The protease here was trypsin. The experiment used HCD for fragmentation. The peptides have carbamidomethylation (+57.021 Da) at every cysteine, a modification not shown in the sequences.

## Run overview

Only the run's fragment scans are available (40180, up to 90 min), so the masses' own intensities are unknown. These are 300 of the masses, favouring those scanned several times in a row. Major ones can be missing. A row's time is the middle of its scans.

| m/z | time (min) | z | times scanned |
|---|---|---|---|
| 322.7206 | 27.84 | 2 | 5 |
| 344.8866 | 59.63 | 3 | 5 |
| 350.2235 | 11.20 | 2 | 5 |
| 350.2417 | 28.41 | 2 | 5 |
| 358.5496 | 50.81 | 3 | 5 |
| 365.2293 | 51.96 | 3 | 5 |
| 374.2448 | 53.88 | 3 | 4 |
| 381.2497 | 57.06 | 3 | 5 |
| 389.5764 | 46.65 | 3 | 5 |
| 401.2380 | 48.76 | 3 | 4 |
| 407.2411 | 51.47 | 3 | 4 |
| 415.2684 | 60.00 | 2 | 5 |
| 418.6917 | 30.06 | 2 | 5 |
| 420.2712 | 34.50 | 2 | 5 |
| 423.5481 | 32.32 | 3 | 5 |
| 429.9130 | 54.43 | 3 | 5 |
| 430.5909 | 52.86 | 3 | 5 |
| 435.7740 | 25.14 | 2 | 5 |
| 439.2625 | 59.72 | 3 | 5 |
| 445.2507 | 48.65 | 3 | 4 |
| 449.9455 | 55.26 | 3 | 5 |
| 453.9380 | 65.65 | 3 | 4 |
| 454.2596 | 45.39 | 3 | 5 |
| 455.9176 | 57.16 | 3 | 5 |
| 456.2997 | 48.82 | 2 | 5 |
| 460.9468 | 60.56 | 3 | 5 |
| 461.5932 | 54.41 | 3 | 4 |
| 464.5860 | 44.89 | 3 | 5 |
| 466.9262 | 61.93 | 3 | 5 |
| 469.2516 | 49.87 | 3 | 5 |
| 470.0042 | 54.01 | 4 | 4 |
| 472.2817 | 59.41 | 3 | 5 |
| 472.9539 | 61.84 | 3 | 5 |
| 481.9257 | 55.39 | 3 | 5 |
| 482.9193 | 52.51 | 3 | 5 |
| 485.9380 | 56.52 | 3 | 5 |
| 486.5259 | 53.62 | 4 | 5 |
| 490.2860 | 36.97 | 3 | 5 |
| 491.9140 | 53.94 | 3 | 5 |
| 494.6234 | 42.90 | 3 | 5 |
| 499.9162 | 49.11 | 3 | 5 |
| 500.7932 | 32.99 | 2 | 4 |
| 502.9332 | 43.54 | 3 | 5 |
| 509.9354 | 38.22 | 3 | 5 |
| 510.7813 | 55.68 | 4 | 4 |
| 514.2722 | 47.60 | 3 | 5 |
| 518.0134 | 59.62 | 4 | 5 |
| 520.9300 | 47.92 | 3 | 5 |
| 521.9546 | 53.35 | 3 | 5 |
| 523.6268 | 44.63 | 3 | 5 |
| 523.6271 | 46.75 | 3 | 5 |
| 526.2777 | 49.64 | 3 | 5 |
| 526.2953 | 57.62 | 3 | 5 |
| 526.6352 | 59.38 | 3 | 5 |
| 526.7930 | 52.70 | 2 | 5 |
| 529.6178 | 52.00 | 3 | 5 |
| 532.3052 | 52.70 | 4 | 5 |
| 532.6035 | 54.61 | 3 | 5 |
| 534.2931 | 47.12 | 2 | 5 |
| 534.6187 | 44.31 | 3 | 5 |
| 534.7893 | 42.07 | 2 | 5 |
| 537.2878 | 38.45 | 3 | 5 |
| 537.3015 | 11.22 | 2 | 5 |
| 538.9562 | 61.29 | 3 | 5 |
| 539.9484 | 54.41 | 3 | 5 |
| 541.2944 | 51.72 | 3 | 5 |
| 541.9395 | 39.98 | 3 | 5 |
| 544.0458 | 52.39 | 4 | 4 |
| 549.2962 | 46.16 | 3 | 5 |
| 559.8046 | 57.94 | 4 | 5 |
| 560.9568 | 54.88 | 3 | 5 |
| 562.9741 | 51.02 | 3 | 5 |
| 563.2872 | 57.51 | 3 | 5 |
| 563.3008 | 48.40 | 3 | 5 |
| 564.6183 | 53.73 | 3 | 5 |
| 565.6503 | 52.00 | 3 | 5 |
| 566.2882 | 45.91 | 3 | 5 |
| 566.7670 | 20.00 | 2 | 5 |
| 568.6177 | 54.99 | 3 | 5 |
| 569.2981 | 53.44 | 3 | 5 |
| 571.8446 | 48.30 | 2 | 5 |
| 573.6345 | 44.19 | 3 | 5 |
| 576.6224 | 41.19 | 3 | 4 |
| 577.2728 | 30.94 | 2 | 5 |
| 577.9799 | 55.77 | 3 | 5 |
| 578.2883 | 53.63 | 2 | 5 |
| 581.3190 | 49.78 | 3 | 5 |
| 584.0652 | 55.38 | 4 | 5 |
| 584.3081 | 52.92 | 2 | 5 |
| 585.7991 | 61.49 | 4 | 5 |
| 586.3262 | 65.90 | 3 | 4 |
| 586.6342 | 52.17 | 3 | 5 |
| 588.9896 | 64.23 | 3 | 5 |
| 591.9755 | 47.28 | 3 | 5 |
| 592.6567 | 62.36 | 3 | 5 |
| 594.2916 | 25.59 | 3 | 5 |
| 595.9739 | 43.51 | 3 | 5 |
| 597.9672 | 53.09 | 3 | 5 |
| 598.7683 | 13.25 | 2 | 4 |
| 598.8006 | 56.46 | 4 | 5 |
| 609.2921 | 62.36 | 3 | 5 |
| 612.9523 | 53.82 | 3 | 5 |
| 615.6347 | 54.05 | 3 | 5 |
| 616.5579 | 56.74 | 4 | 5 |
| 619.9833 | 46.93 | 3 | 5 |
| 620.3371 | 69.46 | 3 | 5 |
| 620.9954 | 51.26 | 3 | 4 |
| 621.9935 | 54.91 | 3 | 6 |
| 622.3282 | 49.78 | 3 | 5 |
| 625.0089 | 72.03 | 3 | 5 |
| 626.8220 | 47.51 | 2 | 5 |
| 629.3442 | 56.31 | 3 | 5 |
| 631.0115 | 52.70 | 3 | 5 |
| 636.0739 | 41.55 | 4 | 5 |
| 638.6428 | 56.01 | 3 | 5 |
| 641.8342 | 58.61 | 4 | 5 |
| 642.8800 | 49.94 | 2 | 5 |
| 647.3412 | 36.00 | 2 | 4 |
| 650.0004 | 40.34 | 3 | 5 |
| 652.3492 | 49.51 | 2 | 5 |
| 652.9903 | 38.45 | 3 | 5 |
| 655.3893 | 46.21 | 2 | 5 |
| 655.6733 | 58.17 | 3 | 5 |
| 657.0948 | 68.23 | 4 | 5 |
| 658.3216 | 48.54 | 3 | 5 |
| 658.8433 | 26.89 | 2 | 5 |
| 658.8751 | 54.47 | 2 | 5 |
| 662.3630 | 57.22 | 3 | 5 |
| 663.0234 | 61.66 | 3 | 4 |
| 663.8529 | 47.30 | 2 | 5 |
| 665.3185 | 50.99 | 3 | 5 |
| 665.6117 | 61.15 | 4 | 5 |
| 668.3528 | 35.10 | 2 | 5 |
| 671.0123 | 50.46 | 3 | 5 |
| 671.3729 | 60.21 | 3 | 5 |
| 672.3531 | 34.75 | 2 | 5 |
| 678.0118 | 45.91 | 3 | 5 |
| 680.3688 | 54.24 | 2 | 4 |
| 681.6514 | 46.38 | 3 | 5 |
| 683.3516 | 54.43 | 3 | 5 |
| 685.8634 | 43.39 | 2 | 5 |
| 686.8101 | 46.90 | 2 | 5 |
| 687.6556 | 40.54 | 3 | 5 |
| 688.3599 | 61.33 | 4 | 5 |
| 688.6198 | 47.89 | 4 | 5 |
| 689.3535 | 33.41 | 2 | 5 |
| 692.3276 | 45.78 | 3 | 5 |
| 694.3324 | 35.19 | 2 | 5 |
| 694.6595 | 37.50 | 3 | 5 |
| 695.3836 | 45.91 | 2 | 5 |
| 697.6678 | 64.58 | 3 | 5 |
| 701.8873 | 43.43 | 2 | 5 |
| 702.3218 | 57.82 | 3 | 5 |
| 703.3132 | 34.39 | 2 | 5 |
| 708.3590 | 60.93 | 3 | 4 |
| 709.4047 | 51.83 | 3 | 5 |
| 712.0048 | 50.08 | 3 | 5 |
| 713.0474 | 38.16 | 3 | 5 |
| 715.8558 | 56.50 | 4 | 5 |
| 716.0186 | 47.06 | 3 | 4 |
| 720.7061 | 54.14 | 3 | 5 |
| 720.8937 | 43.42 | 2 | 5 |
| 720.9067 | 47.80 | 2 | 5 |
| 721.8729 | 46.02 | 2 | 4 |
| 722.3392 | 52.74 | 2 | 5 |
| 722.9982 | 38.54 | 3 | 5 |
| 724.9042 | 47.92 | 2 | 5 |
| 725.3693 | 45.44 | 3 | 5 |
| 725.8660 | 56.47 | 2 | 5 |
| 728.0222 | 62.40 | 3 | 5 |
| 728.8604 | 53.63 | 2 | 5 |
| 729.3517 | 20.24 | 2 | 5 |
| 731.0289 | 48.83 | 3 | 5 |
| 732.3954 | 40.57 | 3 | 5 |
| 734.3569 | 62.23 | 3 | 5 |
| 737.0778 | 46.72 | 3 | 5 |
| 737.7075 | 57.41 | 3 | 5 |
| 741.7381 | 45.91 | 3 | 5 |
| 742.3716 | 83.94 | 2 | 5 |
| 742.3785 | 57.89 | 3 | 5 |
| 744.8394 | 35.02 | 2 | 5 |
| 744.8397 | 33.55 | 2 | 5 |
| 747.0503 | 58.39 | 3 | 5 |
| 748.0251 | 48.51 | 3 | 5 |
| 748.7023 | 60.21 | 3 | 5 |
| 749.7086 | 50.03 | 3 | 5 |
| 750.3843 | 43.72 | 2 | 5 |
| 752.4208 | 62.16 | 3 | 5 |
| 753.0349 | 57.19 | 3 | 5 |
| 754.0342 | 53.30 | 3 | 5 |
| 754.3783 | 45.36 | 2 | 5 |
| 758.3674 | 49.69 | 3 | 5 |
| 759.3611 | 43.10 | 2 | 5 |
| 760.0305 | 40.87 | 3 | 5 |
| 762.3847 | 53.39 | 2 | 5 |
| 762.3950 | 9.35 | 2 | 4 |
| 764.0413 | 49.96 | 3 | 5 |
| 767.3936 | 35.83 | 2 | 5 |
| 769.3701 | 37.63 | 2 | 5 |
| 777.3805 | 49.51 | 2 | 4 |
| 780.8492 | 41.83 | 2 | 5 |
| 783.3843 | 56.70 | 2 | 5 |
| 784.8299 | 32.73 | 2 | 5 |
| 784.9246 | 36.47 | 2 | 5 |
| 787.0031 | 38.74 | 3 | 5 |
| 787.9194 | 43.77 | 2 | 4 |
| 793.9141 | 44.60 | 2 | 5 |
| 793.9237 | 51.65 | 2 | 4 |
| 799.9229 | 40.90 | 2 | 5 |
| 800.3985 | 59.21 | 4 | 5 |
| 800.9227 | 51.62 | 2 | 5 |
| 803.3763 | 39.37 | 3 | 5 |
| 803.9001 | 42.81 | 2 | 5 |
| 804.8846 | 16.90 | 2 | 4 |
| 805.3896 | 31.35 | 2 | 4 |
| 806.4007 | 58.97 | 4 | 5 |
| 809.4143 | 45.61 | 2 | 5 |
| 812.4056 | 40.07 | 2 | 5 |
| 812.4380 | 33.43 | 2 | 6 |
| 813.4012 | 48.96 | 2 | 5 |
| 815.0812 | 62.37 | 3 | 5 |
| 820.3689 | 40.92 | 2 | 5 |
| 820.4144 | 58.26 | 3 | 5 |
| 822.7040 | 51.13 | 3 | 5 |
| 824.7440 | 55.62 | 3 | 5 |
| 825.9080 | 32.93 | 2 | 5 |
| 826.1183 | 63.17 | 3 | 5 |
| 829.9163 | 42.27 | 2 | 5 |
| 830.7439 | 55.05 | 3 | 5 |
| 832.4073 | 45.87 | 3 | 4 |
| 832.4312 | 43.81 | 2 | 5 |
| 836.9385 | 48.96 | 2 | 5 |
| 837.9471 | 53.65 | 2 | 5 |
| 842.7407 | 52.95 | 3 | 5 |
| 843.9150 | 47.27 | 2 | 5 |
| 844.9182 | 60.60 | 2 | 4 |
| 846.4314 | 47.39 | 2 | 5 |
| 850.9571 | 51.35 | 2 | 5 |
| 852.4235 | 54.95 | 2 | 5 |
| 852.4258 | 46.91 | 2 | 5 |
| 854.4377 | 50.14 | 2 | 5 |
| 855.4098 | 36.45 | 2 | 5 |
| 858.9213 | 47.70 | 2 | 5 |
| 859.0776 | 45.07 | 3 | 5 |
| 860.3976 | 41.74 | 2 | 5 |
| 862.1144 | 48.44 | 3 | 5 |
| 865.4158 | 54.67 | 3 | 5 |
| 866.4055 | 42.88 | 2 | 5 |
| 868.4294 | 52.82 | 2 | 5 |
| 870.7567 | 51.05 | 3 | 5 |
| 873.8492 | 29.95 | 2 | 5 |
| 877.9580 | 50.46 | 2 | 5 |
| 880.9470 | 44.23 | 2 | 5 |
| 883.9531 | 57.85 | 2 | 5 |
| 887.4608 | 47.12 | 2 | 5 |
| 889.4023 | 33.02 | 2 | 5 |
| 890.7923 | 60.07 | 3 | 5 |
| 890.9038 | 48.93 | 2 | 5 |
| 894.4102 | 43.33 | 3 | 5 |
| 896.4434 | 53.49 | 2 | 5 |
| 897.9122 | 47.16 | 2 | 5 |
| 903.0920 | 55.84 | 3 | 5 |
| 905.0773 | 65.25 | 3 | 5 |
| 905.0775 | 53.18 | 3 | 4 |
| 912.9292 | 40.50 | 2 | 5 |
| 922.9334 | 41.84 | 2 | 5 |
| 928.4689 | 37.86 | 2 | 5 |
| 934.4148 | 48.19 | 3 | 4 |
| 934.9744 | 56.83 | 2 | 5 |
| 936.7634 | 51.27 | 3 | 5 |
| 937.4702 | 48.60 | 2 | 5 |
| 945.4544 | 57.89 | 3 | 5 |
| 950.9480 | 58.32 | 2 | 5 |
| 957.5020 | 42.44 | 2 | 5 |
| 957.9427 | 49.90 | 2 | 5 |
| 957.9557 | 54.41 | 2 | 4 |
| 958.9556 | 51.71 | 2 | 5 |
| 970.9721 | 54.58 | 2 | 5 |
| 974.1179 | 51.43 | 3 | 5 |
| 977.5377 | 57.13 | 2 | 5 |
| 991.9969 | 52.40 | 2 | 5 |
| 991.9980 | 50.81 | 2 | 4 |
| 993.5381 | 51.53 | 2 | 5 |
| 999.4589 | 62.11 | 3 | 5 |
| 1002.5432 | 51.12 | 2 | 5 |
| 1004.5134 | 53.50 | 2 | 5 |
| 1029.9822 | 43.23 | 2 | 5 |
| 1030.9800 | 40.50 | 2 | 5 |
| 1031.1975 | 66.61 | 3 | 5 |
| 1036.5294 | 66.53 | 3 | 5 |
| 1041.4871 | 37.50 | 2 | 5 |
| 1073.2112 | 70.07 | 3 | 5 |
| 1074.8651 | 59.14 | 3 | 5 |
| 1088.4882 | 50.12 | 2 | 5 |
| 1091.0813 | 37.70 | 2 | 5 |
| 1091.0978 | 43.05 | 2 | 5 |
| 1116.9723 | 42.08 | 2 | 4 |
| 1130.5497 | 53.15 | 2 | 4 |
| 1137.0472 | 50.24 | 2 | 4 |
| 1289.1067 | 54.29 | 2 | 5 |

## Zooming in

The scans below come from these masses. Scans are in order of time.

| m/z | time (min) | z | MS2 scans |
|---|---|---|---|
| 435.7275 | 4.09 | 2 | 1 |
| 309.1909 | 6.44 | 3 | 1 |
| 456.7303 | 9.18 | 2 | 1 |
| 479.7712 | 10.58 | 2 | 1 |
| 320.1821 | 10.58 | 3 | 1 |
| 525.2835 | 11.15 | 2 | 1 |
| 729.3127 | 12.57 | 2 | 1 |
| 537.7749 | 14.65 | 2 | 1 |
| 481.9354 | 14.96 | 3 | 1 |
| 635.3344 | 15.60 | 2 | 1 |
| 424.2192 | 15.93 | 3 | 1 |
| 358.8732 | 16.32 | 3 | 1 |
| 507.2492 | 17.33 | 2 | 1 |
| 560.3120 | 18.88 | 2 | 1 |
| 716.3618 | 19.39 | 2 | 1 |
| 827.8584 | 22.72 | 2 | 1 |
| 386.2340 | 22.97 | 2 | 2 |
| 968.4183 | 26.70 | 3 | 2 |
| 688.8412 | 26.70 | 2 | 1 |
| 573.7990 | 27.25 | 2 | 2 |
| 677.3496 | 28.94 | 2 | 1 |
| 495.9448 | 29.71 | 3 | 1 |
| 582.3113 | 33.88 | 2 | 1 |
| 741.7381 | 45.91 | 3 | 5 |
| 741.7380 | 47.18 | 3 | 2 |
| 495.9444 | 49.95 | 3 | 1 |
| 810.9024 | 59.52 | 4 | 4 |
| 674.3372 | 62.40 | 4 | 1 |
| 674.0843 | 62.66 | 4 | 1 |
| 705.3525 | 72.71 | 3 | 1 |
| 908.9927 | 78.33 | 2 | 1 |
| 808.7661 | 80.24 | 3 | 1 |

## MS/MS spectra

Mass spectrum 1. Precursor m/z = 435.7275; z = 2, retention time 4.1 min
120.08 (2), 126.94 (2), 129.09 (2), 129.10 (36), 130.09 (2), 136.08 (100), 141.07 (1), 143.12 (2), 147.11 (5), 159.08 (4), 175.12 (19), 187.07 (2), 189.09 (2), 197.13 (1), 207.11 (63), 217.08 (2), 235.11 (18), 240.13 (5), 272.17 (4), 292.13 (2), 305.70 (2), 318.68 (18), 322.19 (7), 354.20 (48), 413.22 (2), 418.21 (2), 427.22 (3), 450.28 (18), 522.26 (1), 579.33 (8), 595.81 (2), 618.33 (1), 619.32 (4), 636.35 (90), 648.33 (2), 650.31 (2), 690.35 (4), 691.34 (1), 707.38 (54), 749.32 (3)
Putative IDs:
1) YAGEKFR	confident
Peak assignments:
120.08,immonium F
136.08,immonium Y
159.08,int. GE-28
175.12,y1
187.07,int. GE
207.11,a2
235.11,b2
292.13,b3
318.68,y5^2+
322.19,y2
354.20,y6^2+
450.28,y3
579.33,y4
618.33,y5-18
619.32,y5-17
636.35,y5
690.35,y6-17
707.38,y6

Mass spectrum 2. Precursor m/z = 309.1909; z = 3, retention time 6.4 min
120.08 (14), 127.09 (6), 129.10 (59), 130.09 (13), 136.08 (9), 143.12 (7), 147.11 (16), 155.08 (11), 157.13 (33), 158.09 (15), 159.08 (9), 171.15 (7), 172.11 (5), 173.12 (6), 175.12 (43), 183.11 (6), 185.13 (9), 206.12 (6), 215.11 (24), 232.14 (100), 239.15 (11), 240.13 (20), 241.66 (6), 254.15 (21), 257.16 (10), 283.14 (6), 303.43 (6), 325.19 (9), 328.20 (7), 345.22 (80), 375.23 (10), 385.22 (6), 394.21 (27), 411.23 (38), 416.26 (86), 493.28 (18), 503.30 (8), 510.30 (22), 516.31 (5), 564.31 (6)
Putative IDs:
1) KQPGVAIGR	confident
Peak assignments:
120.08,b2-18^2+
127.09,int. PG-28
155.08,int. PG
157.13,int. AI-28
158.09,y1-17
173.12,y3^2+
175.12,y1
185.13,int. AI
206.12,b4^2+
215.11,y2-17
232.14,y2
239.15,b2-18
240.13,b2-17
254.15,int. PGV
257.16,b2
283.14,int. QPG
325.19,int. PGVA
328.20,y3-17
345.22,y3
394.21,b4-17
411.23,b4
416.26,y4
493.28,b5-17
510.30,b5
564.31,b6-17

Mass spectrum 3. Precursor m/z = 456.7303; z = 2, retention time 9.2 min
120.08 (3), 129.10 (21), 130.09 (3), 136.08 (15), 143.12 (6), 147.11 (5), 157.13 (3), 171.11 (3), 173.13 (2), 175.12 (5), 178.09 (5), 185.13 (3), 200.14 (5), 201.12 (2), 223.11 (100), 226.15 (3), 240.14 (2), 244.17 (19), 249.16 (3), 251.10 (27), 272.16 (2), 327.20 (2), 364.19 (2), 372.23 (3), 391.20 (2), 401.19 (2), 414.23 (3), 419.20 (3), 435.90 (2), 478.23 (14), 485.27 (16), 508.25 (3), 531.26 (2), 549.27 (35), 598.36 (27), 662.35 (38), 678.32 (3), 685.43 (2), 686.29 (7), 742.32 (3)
Putative IDs:
1) SYIASM[Oxidation]PK	confident
Peak assignments:
129.10,y1-18
130.09,y1-17
136.08,immonium Y
147.11,y1
157.13,int. IA-28
185.13,int. IA
223.11,a2
226.15,y2-18
244.17,y2
251.10,b2
272.16,int. IAS
327.20,y3-64
364.19,b3
391.20,y3
414.23,y4-64
419.20,int. IASM[Oxidation]
478.23,y4
485.27,y5-64
531.26,y5-18
549.27,y5
598.36,y6-64
662.35,y6

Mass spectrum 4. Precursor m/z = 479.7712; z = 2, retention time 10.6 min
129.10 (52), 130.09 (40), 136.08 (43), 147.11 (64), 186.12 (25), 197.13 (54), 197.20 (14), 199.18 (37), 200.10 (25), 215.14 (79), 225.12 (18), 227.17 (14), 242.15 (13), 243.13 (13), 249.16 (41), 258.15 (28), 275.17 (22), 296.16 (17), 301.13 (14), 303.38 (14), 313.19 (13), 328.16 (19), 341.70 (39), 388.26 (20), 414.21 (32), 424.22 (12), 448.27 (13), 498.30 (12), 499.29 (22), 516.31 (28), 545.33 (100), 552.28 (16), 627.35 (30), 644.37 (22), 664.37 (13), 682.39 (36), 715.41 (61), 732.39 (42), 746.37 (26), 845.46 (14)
Putative IDs:
1) LYHPTSLK	probable
Peak assignments:
129.10,y1-18
130.09,y1-17
136.08,immonium Y
147.11,y1
249.16,a2
341.70,y6^2+
414.21,b3
448.27,y4
545.33,y5
664.37,y6-18
682.39,y6
845.46,y7
Likely co-fragmented peptide: ELAQQIQK (2+), giving b2 243.13, y2 275.17, y3 388.26, y4 516.31, y5 644.37, y6 715.41

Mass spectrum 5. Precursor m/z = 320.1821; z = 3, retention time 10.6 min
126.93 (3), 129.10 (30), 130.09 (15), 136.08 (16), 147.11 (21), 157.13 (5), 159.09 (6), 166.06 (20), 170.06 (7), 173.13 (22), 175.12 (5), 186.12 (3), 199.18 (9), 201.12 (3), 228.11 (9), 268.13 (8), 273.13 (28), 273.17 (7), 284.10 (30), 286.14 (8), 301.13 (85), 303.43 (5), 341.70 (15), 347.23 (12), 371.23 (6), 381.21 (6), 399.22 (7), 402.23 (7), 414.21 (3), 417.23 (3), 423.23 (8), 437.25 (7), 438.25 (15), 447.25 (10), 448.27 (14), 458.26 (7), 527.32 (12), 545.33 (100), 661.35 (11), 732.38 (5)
Same neutral mass as scan 4, at another charge and at about the same time. Recurring here: that scan's b3, y1, y4, y5 and y6^2+.
Putative IDs:
1) LYHPTSLK	confident
Peak assignments:
129.10,y1-18
130.09,y1-17
136.08,immonium Y
147.11,y1
268.13,int. PTS-18
273.17,y5^2+
286.14,int. PTS
341.70,y6^2+
347.23,y3
399.22,int. PTSL
414.21,b3
423.23,y7^2+
448.27,y4
527.32,y5-18
545.33,y5

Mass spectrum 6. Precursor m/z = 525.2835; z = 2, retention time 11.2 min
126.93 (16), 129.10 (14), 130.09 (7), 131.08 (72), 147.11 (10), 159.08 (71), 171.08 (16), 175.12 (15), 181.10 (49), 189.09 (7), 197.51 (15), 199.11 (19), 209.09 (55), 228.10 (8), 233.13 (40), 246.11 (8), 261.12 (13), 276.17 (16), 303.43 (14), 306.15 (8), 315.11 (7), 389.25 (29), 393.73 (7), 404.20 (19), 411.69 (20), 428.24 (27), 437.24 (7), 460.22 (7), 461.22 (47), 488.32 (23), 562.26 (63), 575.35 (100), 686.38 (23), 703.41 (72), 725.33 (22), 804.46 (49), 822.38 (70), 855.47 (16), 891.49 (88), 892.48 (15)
Putative IDs:
1) SASTQSVLTR	confident
Peak assignments:
131.08,a2
159.08,b2
171.08,int. ST-18
175.12,y1
189.09,int. ST
228.10,b3-18
246.11,b3
276.17,y2
389.25,y3
393.73,y7-18^2+
437.24,y8-18^2+
488.32,y4
575.35,y5
686.38,y6-17
703.41,y6
804.46,y7
891.49,y8

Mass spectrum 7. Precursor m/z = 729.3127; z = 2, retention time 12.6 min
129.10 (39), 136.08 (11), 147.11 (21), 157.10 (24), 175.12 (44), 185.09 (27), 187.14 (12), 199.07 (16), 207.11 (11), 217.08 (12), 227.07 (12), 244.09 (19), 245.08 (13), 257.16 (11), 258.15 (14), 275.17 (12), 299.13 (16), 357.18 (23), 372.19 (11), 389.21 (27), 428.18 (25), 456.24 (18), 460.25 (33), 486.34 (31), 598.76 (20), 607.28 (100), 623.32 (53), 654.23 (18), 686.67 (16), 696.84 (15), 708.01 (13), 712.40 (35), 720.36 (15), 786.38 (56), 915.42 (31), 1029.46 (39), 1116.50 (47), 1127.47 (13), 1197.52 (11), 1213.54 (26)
Putative IDs:
1) EDPSNEYYANQK	confident
Peak assignments:
129.10,y1-18
136.08,immonium Y
147.11,y1
157.10,int. PS-28
185.09,int. PS
217.08,a2
227.07,b2-18
244.09,int. NE
245.08,b2
257.16,y2-18
258.15,y2-17
275.17,y2
299.13,int. PSN
372.19,y3-17
389.21,y3
428.18,int. PSNE
460.25,y4
598.76,y10-17^2+
607.28,y10^2+
623.32,y5
654.23,b6-18
786.38,y6
915.42,y7
1029.46,y8
1116.50,y9
1213.54,y10

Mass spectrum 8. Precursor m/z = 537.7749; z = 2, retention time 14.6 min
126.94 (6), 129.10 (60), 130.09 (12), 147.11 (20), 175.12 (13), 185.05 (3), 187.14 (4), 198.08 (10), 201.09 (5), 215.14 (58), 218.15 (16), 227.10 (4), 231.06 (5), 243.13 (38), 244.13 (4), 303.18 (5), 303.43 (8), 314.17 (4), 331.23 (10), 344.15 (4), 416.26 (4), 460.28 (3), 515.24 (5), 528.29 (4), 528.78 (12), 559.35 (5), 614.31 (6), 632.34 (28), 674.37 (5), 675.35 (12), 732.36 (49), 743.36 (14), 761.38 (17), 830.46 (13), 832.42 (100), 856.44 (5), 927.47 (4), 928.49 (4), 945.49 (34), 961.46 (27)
Putative IDs:
1) IEAESELQR	confident
Peak assignments:
175.12,y1
201.09,int. EA
215.14,a2
243.13,b2
303.18,y2
314.17,b3
416.26,y3
632.34,y5
743.36,y6-18
761.38,y6
832.42,y7
961.46,y8
Likely co-fragmented peptide: KDGVDVEIAK (2+), giving y1 147.11, y2 218.15, b2 244.13, y3 331.23, y4 460.28, b5 515.24, y5 559.35, b6 614.31, y6 674.37, y8 830.46, b8 856.44, b9 927.47, y9 945.49

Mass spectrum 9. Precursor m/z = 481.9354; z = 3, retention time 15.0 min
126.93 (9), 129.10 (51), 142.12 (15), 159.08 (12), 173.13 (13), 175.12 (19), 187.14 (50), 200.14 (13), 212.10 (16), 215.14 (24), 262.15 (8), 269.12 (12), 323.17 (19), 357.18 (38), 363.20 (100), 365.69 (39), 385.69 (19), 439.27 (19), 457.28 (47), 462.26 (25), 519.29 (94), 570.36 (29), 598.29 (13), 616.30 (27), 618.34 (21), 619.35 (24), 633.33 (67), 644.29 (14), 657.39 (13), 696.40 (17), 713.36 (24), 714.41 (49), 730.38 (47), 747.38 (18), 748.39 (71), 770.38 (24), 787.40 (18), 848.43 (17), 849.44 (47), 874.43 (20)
Putative IDs:
1) KAIGSISGPNGVTSR	confident
Peak assignments:
175.12,y1
200.14,b2
212.10,int. PN
262.15,y2
269.12,int. GPN
357.18,y7-17^2+
363.20,y3
365.69,y7^2+
385.69,y8-17^2+
439.27,b5-18
457.28,b5
462.26,y4
519.29,y5
570.36,b6
616.30,y6-17
633.33,y6
657.39,b7
696.40,b8-18
713.36,y7-17
714.41,b8
730.38,y7
770.38,y8-17
787.40,y8
874.43,y9

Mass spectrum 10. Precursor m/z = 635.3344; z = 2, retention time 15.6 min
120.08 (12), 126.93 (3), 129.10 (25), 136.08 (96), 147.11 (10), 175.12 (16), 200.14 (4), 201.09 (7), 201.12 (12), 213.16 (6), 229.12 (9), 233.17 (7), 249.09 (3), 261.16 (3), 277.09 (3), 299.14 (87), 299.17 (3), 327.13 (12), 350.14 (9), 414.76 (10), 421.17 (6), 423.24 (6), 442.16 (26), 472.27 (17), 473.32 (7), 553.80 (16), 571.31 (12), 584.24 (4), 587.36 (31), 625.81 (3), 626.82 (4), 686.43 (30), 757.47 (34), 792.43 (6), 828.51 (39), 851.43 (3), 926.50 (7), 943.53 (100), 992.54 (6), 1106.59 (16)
Putative IDs:
1) YYDAAVNGIKR	confident
Peak assignments:
136.08,immonium Y
175.12,y1
299.14,a2
327.13,b2
350.14,int. YDA
414.76,y8^2+
421.17,int. YDAA
442.16,b3
472.27,y9^2+
473.32,y4
553.80,y10^2+
584.24,b5
587.36,y5
626.82,p-17^2+
686.43,y6
757.47,y7
828.51,y8
926.50,y9-17
943.53,y9
1106.59,y10

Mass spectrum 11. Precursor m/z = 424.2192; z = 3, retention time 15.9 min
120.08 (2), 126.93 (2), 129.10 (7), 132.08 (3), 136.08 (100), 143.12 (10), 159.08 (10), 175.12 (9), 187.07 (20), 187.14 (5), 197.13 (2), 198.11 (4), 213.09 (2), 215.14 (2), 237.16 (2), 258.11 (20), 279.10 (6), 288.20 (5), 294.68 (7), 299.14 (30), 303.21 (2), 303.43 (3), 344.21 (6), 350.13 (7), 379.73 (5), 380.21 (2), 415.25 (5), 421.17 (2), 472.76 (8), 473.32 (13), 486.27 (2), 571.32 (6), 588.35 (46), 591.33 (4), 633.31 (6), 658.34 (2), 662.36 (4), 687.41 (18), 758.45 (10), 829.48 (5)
Relative to scan 10, this peptide measures about 0.98 Da heavier. The peaks in common include that scan's y1 and y4. Moved by the same mass, divided by the ion's charge: scan 10's y5 to 588.35, y6 to 687.41, y7 to 758.45, y8 to 829.48, y8^2+ to 415.25.
Putative IDs:
1) YYDAAVN[Deamidated]GIKR	confident
Peak assignments:
136.08,immonium Y
159.08,int. DA-28
175.12,y1
187.07,int. DA
237.16,y4^2+
258.11,int. DAA
279.10,int. YD
294.68,y5^2+
299.14,a2
303.21,y2
344.21,y6^2+
350.13,int. YDA
379.73,y7^2+
415.25,y8^2+
421.17,int. YDAA
472.76,y9^2+
473.32,y4
571.32,y5-17
588.35,y5
687.41,y6
758.45,y7
829.48,y8

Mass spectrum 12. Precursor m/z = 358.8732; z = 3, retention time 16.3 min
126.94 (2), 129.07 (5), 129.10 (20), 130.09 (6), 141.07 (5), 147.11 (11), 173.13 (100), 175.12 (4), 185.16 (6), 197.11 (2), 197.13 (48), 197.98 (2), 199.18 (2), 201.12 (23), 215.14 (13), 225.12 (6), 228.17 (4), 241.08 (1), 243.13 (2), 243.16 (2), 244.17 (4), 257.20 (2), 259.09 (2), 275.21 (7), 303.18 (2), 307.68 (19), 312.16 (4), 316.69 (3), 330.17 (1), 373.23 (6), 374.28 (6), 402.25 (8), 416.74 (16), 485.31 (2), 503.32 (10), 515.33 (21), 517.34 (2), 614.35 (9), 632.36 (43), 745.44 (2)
Putative IDs:
1) ELSIEEVKK	confident
Peak assignments:
129.10,y1-18
130.09,y1-17
147.11,y1
215.14,a2
225.12,b2-18
243.13,b2
243.16,y4-18^2+
257.20,y2-18
275.21,y2
307.68,y5-18^2+
312.16,b3-18
316.69,y5^2+
330.17,b3
373.23,y6^2+
374.28,y3
416.74,y7^2+
485.31,y4-18
503.32,y4
614.35,y5-18
632.36,y5
745.44,y6

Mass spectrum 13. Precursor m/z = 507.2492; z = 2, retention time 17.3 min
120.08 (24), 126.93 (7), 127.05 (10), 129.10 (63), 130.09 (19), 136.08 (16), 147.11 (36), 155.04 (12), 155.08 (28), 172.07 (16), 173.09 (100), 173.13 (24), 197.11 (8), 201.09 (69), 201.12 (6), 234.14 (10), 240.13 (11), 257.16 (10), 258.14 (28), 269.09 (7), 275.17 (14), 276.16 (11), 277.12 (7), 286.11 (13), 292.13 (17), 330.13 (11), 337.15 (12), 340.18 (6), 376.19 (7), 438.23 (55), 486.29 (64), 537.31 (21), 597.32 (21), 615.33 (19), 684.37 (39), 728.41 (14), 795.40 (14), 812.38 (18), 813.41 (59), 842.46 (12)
Putative IDs:
1) AEEFVYQK	confident
Peak assignments:
120.08,immonium F
129.10,y1-18
130.09,y1-17
136.08,immonium Y
147.11,y1
173.09,a2
201.09,b2
257.16,y2-18
258.14,y2-17
275.17,y2
277.12,int. EF
292.13,int. YQ
330.13,b3
376.19,int. EFV
438.23,y3
537.31,y4
684.37,y5
795.40,y6-18
813.41,y6

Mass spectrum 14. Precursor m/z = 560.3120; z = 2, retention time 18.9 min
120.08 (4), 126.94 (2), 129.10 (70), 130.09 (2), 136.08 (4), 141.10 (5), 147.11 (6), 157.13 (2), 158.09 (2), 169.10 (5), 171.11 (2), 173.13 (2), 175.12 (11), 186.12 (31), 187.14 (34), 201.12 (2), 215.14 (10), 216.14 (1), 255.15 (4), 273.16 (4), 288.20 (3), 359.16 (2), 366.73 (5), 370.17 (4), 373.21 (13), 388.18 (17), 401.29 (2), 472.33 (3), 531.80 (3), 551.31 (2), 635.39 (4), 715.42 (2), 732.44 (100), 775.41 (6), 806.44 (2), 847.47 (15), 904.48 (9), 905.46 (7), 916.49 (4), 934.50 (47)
Putative IDs:
1) GKSDPYAIIR	confident
Peak assignments:
136.08,immonium Y
158.09,y1-17
169.10,b2-17
175.12,y1
186.12,b2
216.14,int. KS
255.15,b3-18
273.16,b3
288.20,y2
366.73,y6^2+
370.17,b4-18
388.18,b4
401.29,y3
472.33,y4
531.80,y9^2+
551.31,p-18^2+
635.39,y5
715.42,y6-17
732.44,y6
847.47,y7
916.49,y8-18
934.50,y8

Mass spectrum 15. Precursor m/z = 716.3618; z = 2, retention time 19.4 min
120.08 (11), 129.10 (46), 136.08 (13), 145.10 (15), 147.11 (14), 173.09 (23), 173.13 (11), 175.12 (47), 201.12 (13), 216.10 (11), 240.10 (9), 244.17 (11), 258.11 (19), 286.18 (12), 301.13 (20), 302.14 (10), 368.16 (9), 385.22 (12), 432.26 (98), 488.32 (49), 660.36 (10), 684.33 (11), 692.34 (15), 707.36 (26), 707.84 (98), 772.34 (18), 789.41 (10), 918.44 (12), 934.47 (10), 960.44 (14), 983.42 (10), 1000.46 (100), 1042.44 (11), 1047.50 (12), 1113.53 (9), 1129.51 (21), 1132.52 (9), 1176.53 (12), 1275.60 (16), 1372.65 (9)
Putative IDs: none found

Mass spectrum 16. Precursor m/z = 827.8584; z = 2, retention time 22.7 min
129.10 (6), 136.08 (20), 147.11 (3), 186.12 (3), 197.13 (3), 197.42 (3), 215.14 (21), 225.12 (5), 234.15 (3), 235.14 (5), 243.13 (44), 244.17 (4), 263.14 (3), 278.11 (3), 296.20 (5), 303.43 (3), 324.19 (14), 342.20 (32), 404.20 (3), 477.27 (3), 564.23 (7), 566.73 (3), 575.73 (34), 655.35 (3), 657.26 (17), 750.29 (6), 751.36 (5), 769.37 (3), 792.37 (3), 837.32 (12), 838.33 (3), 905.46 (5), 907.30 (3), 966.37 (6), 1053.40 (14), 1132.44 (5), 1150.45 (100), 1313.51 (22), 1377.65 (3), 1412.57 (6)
Putative IDs:
1) EIVYPSESGECCPK	confident
Peak assignments:
129.10,y1-18
136.08,immonium Y
147.11,y1
215.14,a2
225.12,b2-18
235.14,int. VY-28
243.13,b2
244.17,y2
263.14,int. VY
324.19,b3-18
342.20,b3
564.23,y4
566.73,y10-18^2+
575.73,y10^2+
657.26,y11^2+
750.29,y6
837.32,y7
966.37,y8
1053.40,y9
1132.44,y10-18
1150.45,y10
1313.51,y11
1412.57,y12

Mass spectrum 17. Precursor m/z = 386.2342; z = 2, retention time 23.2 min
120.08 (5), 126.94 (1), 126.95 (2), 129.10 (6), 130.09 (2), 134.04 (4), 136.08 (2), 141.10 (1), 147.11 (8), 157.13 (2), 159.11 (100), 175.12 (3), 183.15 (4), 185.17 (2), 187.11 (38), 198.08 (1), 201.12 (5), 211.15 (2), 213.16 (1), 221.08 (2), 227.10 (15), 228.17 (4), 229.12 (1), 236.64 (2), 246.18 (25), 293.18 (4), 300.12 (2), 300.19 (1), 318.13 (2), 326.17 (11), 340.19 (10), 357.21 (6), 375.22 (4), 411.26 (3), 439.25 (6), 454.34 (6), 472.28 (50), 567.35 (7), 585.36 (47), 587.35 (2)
Putative IDs:
1) SVLPEVK	probable
Peak assignments:
129.10,y1-18
130.09,y1-17
147.11,y1
159.11,a2
183.15,int. LP-28
185.17,int. VL-28
187.11,b2
201.12,int. EV-28
211.15,int. LP
213.16,int. VL
227.10,int. PE
228.17,y2-18
229.12,int. EV
236.64,y4^2+
246.18,y2
293.18,y5^2+
300.19,b3
326.17,int. PEV
340.19,int. LPE
357.21,y3-18
375.22,y3
439.25,int. VLPE
472.28,y4
567.35,y5-18
585.36,y5

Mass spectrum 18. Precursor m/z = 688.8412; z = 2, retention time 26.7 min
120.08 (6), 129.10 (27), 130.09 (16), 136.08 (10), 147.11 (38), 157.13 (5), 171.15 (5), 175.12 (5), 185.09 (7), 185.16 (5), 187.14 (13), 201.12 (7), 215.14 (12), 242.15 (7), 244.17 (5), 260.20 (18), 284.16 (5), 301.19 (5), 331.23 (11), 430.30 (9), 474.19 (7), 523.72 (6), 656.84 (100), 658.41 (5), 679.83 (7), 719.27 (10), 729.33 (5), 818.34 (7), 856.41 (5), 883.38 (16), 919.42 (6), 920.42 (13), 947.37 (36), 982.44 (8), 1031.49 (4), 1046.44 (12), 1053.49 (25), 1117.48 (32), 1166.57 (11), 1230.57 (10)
Putative IDs:
1) [Acetyl]-M[Oxidation]REEDVEVAIK	confident
Peak assignments:
129.10,y1-18
130.09,y1-17
147.11,y1
260.20,y2
331.23,y3
430.30,y4
474.19,b7^2+
523.72,b8^2+
656.84,p-64^2+
658.41,y6
679.83,p-18^2+
719.27,b5
818.34,b6
883.38,b7-64
947.37,b7
982.44,b8-64
1046.44,b8
1053.49,b9-64
1117.48,b9
1166.57,b10-64
1230.57,b10

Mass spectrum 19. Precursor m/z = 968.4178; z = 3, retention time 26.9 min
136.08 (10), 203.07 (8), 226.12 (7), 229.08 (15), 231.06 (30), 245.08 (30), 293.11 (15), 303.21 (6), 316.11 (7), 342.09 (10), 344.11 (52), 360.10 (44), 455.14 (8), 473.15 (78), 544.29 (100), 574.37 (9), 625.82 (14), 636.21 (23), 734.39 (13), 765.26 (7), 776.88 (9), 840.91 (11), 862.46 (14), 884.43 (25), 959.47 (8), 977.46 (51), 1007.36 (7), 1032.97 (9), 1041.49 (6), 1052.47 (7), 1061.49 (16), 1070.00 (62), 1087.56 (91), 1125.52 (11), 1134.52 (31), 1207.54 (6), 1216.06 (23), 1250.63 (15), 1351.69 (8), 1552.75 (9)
Putative IDs:
1) [Acetyl]-ADDEYEGQGESGASNTYPQQCSALRK	confident
Peak assignments:
136.08,immonium Y
203.07,int. DD-28
226.12,int. PQ
229.08,b2
231.06,int. DD
245.08,int. DE
293.11,int. EY
303.21,y2
316.11,a3
342.09,int. DDE-18
344.11,b3
360.10,int. DDE
455.14,b4-18
473.15,b4
544.29,y9^2+
574.37,y5
625.82,y10^2+
636.21,b5
734.39,y6
765.26,b6
776.88,y13^2+
840.91,y15^2+
862.46,y7
884.43,y16^2+
977.46,y18^2+
1007.36,b9
1032.97,y19-17^2+
1041.49,y19^2+
1061.49,y20-17^2+
1070.00,y20^2+
1087.56,y9
1125.52,y21-18^2+
1134.52,y21^2+
1207.54,y22-17^2+
1216.06,y22^2+
1250.63,y10
1351.69,y11
1552.75,y13

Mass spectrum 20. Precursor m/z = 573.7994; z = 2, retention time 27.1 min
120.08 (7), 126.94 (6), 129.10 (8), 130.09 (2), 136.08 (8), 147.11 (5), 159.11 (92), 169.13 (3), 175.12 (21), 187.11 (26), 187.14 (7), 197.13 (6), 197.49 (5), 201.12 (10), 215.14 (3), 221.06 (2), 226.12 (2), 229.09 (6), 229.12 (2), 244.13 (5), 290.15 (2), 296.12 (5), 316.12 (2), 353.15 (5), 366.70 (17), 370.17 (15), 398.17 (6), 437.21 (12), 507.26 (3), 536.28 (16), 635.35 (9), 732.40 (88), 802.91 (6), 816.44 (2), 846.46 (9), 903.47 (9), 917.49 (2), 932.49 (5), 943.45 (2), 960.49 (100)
Putative IDs:
1) SVGGNPVVFDR	confident
Peak assignments:
120.08,immonium F
159.11,a2
169.13,int. PV-28
175.12,y1
187.11,b2
197.13,int. PV
226.12,b3-18
229.09,int. GGN
244.13,b3
290.15,y2
366.70,y6^2+
398.17,b5-17
437.21,y3
536.28,y4
635.35,y5
732.40,y6
903.47,y8
943.45,y9-17
960.49,y9

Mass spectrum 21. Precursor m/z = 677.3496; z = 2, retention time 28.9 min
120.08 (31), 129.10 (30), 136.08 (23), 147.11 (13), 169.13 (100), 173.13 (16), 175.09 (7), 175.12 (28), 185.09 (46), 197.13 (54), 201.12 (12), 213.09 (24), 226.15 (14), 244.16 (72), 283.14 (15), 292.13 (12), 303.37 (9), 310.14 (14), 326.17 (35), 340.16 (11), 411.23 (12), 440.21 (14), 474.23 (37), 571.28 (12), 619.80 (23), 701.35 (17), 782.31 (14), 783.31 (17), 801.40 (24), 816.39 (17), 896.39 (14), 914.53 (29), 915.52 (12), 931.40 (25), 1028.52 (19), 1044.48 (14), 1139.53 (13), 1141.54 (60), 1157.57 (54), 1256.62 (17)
Putative IDs:
1) PVENLEEEGLPK	confident
Peak assignments:
129.10,y1-18
147.11,y1
169.13,a2
197.13,b2
226.15,y2-18
244.16,y2
326.17,b3
440.21,b4
801.40,y7
1028.52,y9
1157.57,y10

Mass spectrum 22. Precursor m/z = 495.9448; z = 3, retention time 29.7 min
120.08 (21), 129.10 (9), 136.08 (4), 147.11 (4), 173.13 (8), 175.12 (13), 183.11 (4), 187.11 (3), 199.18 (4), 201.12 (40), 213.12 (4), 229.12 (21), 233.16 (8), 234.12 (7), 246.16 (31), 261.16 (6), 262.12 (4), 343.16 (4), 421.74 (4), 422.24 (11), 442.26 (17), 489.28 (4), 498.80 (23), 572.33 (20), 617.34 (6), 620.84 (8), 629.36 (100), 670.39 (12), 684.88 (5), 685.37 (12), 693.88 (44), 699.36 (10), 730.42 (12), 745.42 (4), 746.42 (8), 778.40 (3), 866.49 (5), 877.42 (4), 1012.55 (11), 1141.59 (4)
Putative IDs:
1) VENFLGRPVVEAR	confident
Peak assignments:
120.08,immonium F
175.12,y1
201.12,a2
229.12,b2
233.16,int. FL-28
234.12,int. NF-28
246.16,y2
261.16,int. FL
262.12,int. NF
343.16,b3
442.26,y8^2+
498.80,y9^2+
572.33,y10^2+
629.36,y11^2+
670.39,y6
684.88,y12-18^2+
685.37,y12-17^2+
693.88,y12^2+
866.49,y8-17
1012.55,b9

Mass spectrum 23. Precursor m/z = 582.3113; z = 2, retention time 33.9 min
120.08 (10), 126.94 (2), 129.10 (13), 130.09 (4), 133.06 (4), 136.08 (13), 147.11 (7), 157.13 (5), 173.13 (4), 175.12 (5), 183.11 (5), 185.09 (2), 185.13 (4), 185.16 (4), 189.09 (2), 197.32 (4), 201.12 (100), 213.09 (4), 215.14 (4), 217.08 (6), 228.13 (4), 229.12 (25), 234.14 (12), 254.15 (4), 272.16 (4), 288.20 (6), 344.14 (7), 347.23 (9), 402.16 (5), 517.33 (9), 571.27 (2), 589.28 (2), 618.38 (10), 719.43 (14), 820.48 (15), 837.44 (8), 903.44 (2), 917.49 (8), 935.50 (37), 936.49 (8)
Putative IDs:
1) DLDTTTGIISK	confident
Peak assignments:
129.10,y1-18
130.09,y1-17
147.11,y1
189.09,int. DT-28
201.12,a2
217.08,int. DT
229.12,b2
234.14,y2
254.15,int. TGI-18
272.16,int. TGI
344.14,b3
347.23,y3
517.33,y5
618.38,y6
719.43,y7
820.48,y8
917.49,y9-18
935.50,y9

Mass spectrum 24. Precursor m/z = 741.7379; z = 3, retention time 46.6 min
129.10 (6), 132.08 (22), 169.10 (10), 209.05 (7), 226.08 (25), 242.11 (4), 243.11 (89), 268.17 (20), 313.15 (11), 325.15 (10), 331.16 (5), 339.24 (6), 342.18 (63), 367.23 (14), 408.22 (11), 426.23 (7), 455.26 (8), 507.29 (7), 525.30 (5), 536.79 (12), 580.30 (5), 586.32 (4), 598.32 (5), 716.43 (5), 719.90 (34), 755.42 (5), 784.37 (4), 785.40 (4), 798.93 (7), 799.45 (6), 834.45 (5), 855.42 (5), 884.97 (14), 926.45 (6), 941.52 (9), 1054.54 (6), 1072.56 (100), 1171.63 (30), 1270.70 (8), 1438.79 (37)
Putative IDs:
1) NQVITASAPAVVPSGDKIGEAAK	confident
Peak assignments:
129.10,y1-18
169.10,int. AP
226.08,b2-17
242.11,int. PSG
243.11,b2
268.17,int. PAV
325.15,b3-17
331.16,int. TASA
342.18,b3
367.23,int. PAVV
455.26,b4
536.79,y11^2+
586.32,y12^2+
598.32,int. PSGDKI
716.43,y7
719.90,y15^2+
755.42,y16^2+
798.93,y17^2+
834.45,y18^2+
884.97,y19^2+
941.52,y20^2+
1054.54,y11-18
1072.56,y11
1171.63,y12
1270.70,y13
1438.79,y15

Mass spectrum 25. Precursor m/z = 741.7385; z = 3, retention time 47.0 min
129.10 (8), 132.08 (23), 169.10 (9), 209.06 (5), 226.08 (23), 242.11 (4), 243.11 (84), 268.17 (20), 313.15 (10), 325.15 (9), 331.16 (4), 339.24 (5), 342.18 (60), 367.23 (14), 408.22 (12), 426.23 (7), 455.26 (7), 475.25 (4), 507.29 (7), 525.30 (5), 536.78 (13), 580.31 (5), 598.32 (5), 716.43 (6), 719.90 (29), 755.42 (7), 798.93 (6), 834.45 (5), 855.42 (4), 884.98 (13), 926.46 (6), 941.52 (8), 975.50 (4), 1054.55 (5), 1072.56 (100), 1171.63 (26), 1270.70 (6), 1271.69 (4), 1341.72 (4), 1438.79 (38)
The same precursor as scan 24 and at about the same time. The peaks in common include scan 24's y13, y15, y15^2+, y16^2+, y17^2+, y18^2+, y19^2+ and y20^2+.
Putative IDs:
1) NQVITASAPAVVPSGDKIGEAAK	confident
Peak assignments:
129.10,y1-18
169.10,int. AP
226.08,b2-17
242.11,int. PSG
243.11,b2
268.17,int. PAV
325.15,b3-17
331.16,int. TASA
342.18,b3
367.23,int. PAVV
455.26,b4
475.25,y5
536.78,y11^2+
598.32,int. PSGDKI
716.43,y7
719.90,y15^2+
755.42,y16^2+
798.93,y17^2+
834.45,y18^2+
884.98,y19^2+
941.52,y20^2+
975.50,y10
1054.55,y11-18
1072.56,y11
1171.63,y12
1270.70,y13
1438.79,y15

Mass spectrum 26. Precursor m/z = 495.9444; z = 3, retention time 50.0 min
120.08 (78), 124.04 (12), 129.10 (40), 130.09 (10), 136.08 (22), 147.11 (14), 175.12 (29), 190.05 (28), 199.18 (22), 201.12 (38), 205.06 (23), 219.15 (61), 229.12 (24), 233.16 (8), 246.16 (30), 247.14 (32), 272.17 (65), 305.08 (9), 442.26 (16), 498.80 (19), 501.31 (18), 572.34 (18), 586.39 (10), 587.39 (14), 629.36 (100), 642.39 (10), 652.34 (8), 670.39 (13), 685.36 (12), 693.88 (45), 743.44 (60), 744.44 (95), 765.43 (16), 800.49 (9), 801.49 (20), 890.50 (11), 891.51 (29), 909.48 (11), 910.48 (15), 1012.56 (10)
Same precursor as scan 22, but 20 min later. The peaks in common include scan 22's y1, y2, y6, y8^2+, y9^2+, y10^2+, y11^2+ and y12^2+.
Putative IDs:
1) VENFLGRPVVEAR	confident
Peak assignments:
120.08,immonium F
175.12,y1
201.12,a2
229.12,b2
246.16,y2
442.26,y8^2+
498.80,y9^2+
572.34,y10^2+
629.36,y11^2+
670.39,y6
685.36,y12-17^2+
693.88,y12^2+
1012.56,b9

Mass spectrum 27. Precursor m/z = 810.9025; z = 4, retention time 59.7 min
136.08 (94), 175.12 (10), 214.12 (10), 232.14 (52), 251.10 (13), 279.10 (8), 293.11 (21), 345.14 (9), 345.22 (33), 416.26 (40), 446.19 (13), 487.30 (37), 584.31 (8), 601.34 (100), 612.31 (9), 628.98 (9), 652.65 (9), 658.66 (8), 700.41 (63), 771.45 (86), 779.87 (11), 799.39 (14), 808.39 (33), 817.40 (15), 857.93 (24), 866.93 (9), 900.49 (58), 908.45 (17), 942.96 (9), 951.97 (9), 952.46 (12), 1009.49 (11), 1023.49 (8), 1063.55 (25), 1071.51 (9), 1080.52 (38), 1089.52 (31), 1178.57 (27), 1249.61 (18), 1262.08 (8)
Putative IDs: unidentified

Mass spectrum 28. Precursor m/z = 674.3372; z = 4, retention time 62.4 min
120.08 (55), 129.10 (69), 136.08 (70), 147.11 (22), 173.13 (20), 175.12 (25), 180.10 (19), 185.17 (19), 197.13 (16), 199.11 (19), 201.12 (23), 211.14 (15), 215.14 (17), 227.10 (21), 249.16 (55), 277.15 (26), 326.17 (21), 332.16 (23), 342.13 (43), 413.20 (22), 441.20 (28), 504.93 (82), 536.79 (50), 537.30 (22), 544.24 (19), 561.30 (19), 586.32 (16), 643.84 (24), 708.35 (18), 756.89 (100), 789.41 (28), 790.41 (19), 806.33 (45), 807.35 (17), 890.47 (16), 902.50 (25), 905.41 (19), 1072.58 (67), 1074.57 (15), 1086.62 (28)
Putative IDs:
1) IYPLDAM[Oxidation]FDVPEDVPDDIKSNKR isolated at M+1	probable
Peak assignments:
120.08,immonium F
136.08,immonium Y
175.12,y1
197.13,int. VP
199.11,int. PE-28
211.14,int. PL
227.10,int. PE
249.16,y6^3+
277.15,b2
326.17,int. PLD
342.13,int. PED
441.20,int. DVPE
504.93,y13^3+
536.79,y9^2+
544.24,int. PLDAM[Oxidation]
586.32,y10^2+
643.84,y11^2+
708.35,y12^2+
756.89,y13^2+
1072.58,y9

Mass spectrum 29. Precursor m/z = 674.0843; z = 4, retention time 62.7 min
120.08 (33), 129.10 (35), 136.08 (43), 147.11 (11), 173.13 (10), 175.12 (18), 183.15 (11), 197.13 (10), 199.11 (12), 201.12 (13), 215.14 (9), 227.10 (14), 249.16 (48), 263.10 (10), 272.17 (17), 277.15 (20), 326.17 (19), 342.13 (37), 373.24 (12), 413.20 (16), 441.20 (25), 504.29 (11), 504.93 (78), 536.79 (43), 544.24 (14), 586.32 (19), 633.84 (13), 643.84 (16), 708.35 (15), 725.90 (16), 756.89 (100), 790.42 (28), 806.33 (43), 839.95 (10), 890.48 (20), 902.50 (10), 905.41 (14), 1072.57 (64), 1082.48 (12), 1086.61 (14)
Putative IDs:
1) IYPLDAM[Oxidation]FDVPEDVPDDIKSNKR	probable
Peak assignments:
120.08,immonium F
136.08,immonium Y
175.12,y1
197.13,int. VP
199.11,int. PE-28
227.10,int. PE
249.16,y6^3+
263.10,int. FD
277.15,b2
326.17,int. PLD
342.13,int. PED
373.24,y6^2+
441.20,int. DVPE
504.29,y4
504.93,y13^3+
536.79,y9^2+
544.24,int. PLDAM[Oxidation]
586.32,y10^2+
643.84,y11^2+
708.35,y12^2+
756.89,y13^2+
1072.57,y9
1082.48,b9

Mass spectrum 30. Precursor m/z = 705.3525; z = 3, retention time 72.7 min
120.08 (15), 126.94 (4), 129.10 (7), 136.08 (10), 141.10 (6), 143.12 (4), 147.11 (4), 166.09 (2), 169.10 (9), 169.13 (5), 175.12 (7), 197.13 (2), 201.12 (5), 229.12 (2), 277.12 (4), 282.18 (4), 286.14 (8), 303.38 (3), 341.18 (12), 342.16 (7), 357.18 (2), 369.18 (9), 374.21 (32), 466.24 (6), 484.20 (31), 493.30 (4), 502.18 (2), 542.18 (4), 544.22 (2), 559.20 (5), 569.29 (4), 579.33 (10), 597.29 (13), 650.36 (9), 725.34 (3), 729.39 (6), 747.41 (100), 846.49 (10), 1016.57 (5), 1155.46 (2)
Putative IDs:
1) [Gln->pyro-Glu]-QSGLDIQDEEGLVPALYQR	confident
Peak assignments:
136.08,immonium Y
141.10,int. PA-28
169.10,int. PA
169.13,int. VP-28
175.12,y1
197.13,int. VP
201.12,int. LD-28
229.12,int. LD
282.18,int. PAL
286.14,int. GLD
341.18,a4
357.18,int. DIQ
369.18,b4
374.21,y6^2+
466.24,y3
484.20,b5
502.18,int. QDEE
569.29,a6
579.33,y4
597.29,b6
650.36,y5
725.34,b7
747.41,y6
846.49,y7

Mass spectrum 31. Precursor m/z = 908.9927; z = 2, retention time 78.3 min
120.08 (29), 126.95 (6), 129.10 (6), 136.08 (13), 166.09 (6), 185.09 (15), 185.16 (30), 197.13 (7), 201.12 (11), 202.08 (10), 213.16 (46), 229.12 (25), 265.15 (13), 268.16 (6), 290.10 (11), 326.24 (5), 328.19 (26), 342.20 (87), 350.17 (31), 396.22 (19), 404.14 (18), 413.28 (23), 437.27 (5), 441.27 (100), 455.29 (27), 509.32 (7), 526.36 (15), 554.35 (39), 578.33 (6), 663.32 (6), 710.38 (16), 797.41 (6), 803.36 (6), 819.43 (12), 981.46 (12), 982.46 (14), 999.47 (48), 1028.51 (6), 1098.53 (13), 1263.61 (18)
Putative IDs:
1) IVEVLPVAQSLNSSDVF	probable
Peak assignments:
120.08,immonium F
166.09,y1
185.16,a2
197.13,int. PV
201.12,int. SL
202.08,int. NS
213.16,b2
229.12,int. VE
265.15,y2
268.16,int. PVA
290.10,int. SSD
328.19,int. VEV
342.20,b3
396.22,int. PVAQ
404.14,int. NSSD
413.28,a4
441.27,b4
526.36,a5
554.35,b5
1263.61,y12

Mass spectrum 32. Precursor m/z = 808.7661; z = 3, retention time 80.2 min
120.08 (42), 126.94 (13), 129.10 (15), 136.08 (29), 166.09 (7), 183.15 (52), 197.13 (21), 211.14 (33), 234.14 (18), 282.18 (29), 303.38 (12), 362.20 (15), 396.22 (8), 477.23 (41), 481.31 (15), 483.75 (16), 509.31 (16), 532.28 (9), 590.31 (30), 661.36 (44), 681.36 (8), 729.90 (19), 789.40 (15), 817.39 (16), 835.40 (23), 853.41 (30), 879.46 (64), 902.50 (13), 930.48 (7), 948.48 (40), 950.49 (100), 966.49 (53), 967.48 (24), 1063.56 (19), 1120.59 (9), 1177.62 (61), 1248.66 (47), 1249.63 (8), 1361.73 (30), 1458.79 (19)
Putative IDs:
1) YLM[Oxidation]AGTSLLPIAGGIAAFAIDQSK	confident
Peak assignments:
120.08,immonium F
129.10,y1-18
136.08,immonium Y
183.15,int. LP-28
211.14,int. LP
234.14,y2
282.18,int. PIA
362.20,y3
396.22,int. PIAGG
477.23,y4
509.31,int. PIAGGI
590.31,y5
661.36,y6
729.90,y15^2+
835.40,b8-18
853.41,b8
879.46,y8
902.50,b9-64
948.48,b9-18
950.49,y9
966.49,b9
1120.59,y11
1177.62,y12
1248.66,y13
1458.79,y15

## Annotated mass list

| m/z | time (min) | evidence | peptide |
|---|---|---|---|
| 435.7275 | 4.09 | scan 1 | YAGEKFR |
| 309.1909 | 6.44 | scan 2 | KQPGVAIGR |
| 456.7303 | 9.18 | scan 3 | SYIASM[Oxidation]PK |
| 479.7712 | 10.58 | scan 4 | LYHPTSLK |
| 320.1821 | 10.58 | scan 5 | LYHPTSLK |
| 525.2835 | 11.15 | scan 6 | SASTQSVLTR |
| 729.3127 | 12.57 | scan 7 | EDPSNEYYANQK |
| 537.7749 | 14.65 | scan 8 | IEAESELQR |
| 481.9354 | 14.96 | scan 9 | KAIGSISGPNGVTSR |
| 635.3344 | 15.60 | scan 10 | YYDAAVNGIKR |
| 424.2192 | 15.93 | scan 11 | YYDAAVN[Deamidated]GIKR |
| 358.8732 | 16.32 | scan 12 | ELSIEEVKK |
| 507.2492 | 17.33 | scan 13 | AEEFVYQK |
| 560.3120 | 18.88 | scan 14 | GKSDPYAIIR |
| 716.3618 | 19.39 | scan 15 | unlabelled |
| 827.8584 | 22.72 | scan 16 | EIVYPSESGECCPK |
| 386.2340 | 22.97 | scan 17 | SVLPEVK |
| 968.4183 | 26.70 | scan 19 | [Acetyl]-ADDEYEGQGESGASNTYPQQCSALRK |
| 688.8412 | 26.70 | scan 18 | [Acetyl]-M[Oxidation]REEDVEVAIK |
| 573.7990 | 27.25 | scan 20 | SVGGNPVVFDR |
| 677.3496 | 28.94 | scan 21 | PVENLEEEGLPK |
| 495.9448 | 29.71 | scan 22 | VENFLGRPVVEAR |
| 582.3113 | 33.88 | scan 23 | DLDTTTGIISK |
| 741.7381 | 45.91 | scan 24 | NQVITASAPAVVPSGDKIGEAAK |
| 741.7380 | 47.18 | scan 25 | NQVITASAPAVVPSGDKIGEAAK |
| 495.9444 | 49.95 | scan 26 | VENFLGRPVVEAR |
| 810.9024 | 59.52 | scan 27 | unlabelled |
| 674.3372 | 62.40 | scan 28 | IYPLDAM[Oxidation]FDVPEDVPDDIKSNKR isolated at M+1 |
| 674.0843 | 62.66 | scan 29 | IYPLDAM[Oxidation]FDVPEDVPDDIKSNKR |
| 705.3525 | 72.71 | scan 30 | [Gln->pyro-Glu]-QSGLDIQDEEGLVPALYQR |
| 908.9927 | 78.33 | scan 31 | IVEVLPVAQSLNSSDVF |
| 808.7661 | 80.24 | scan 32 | YLM[Oxidation]AGTSLLPIAGGIAAFAIDQSK |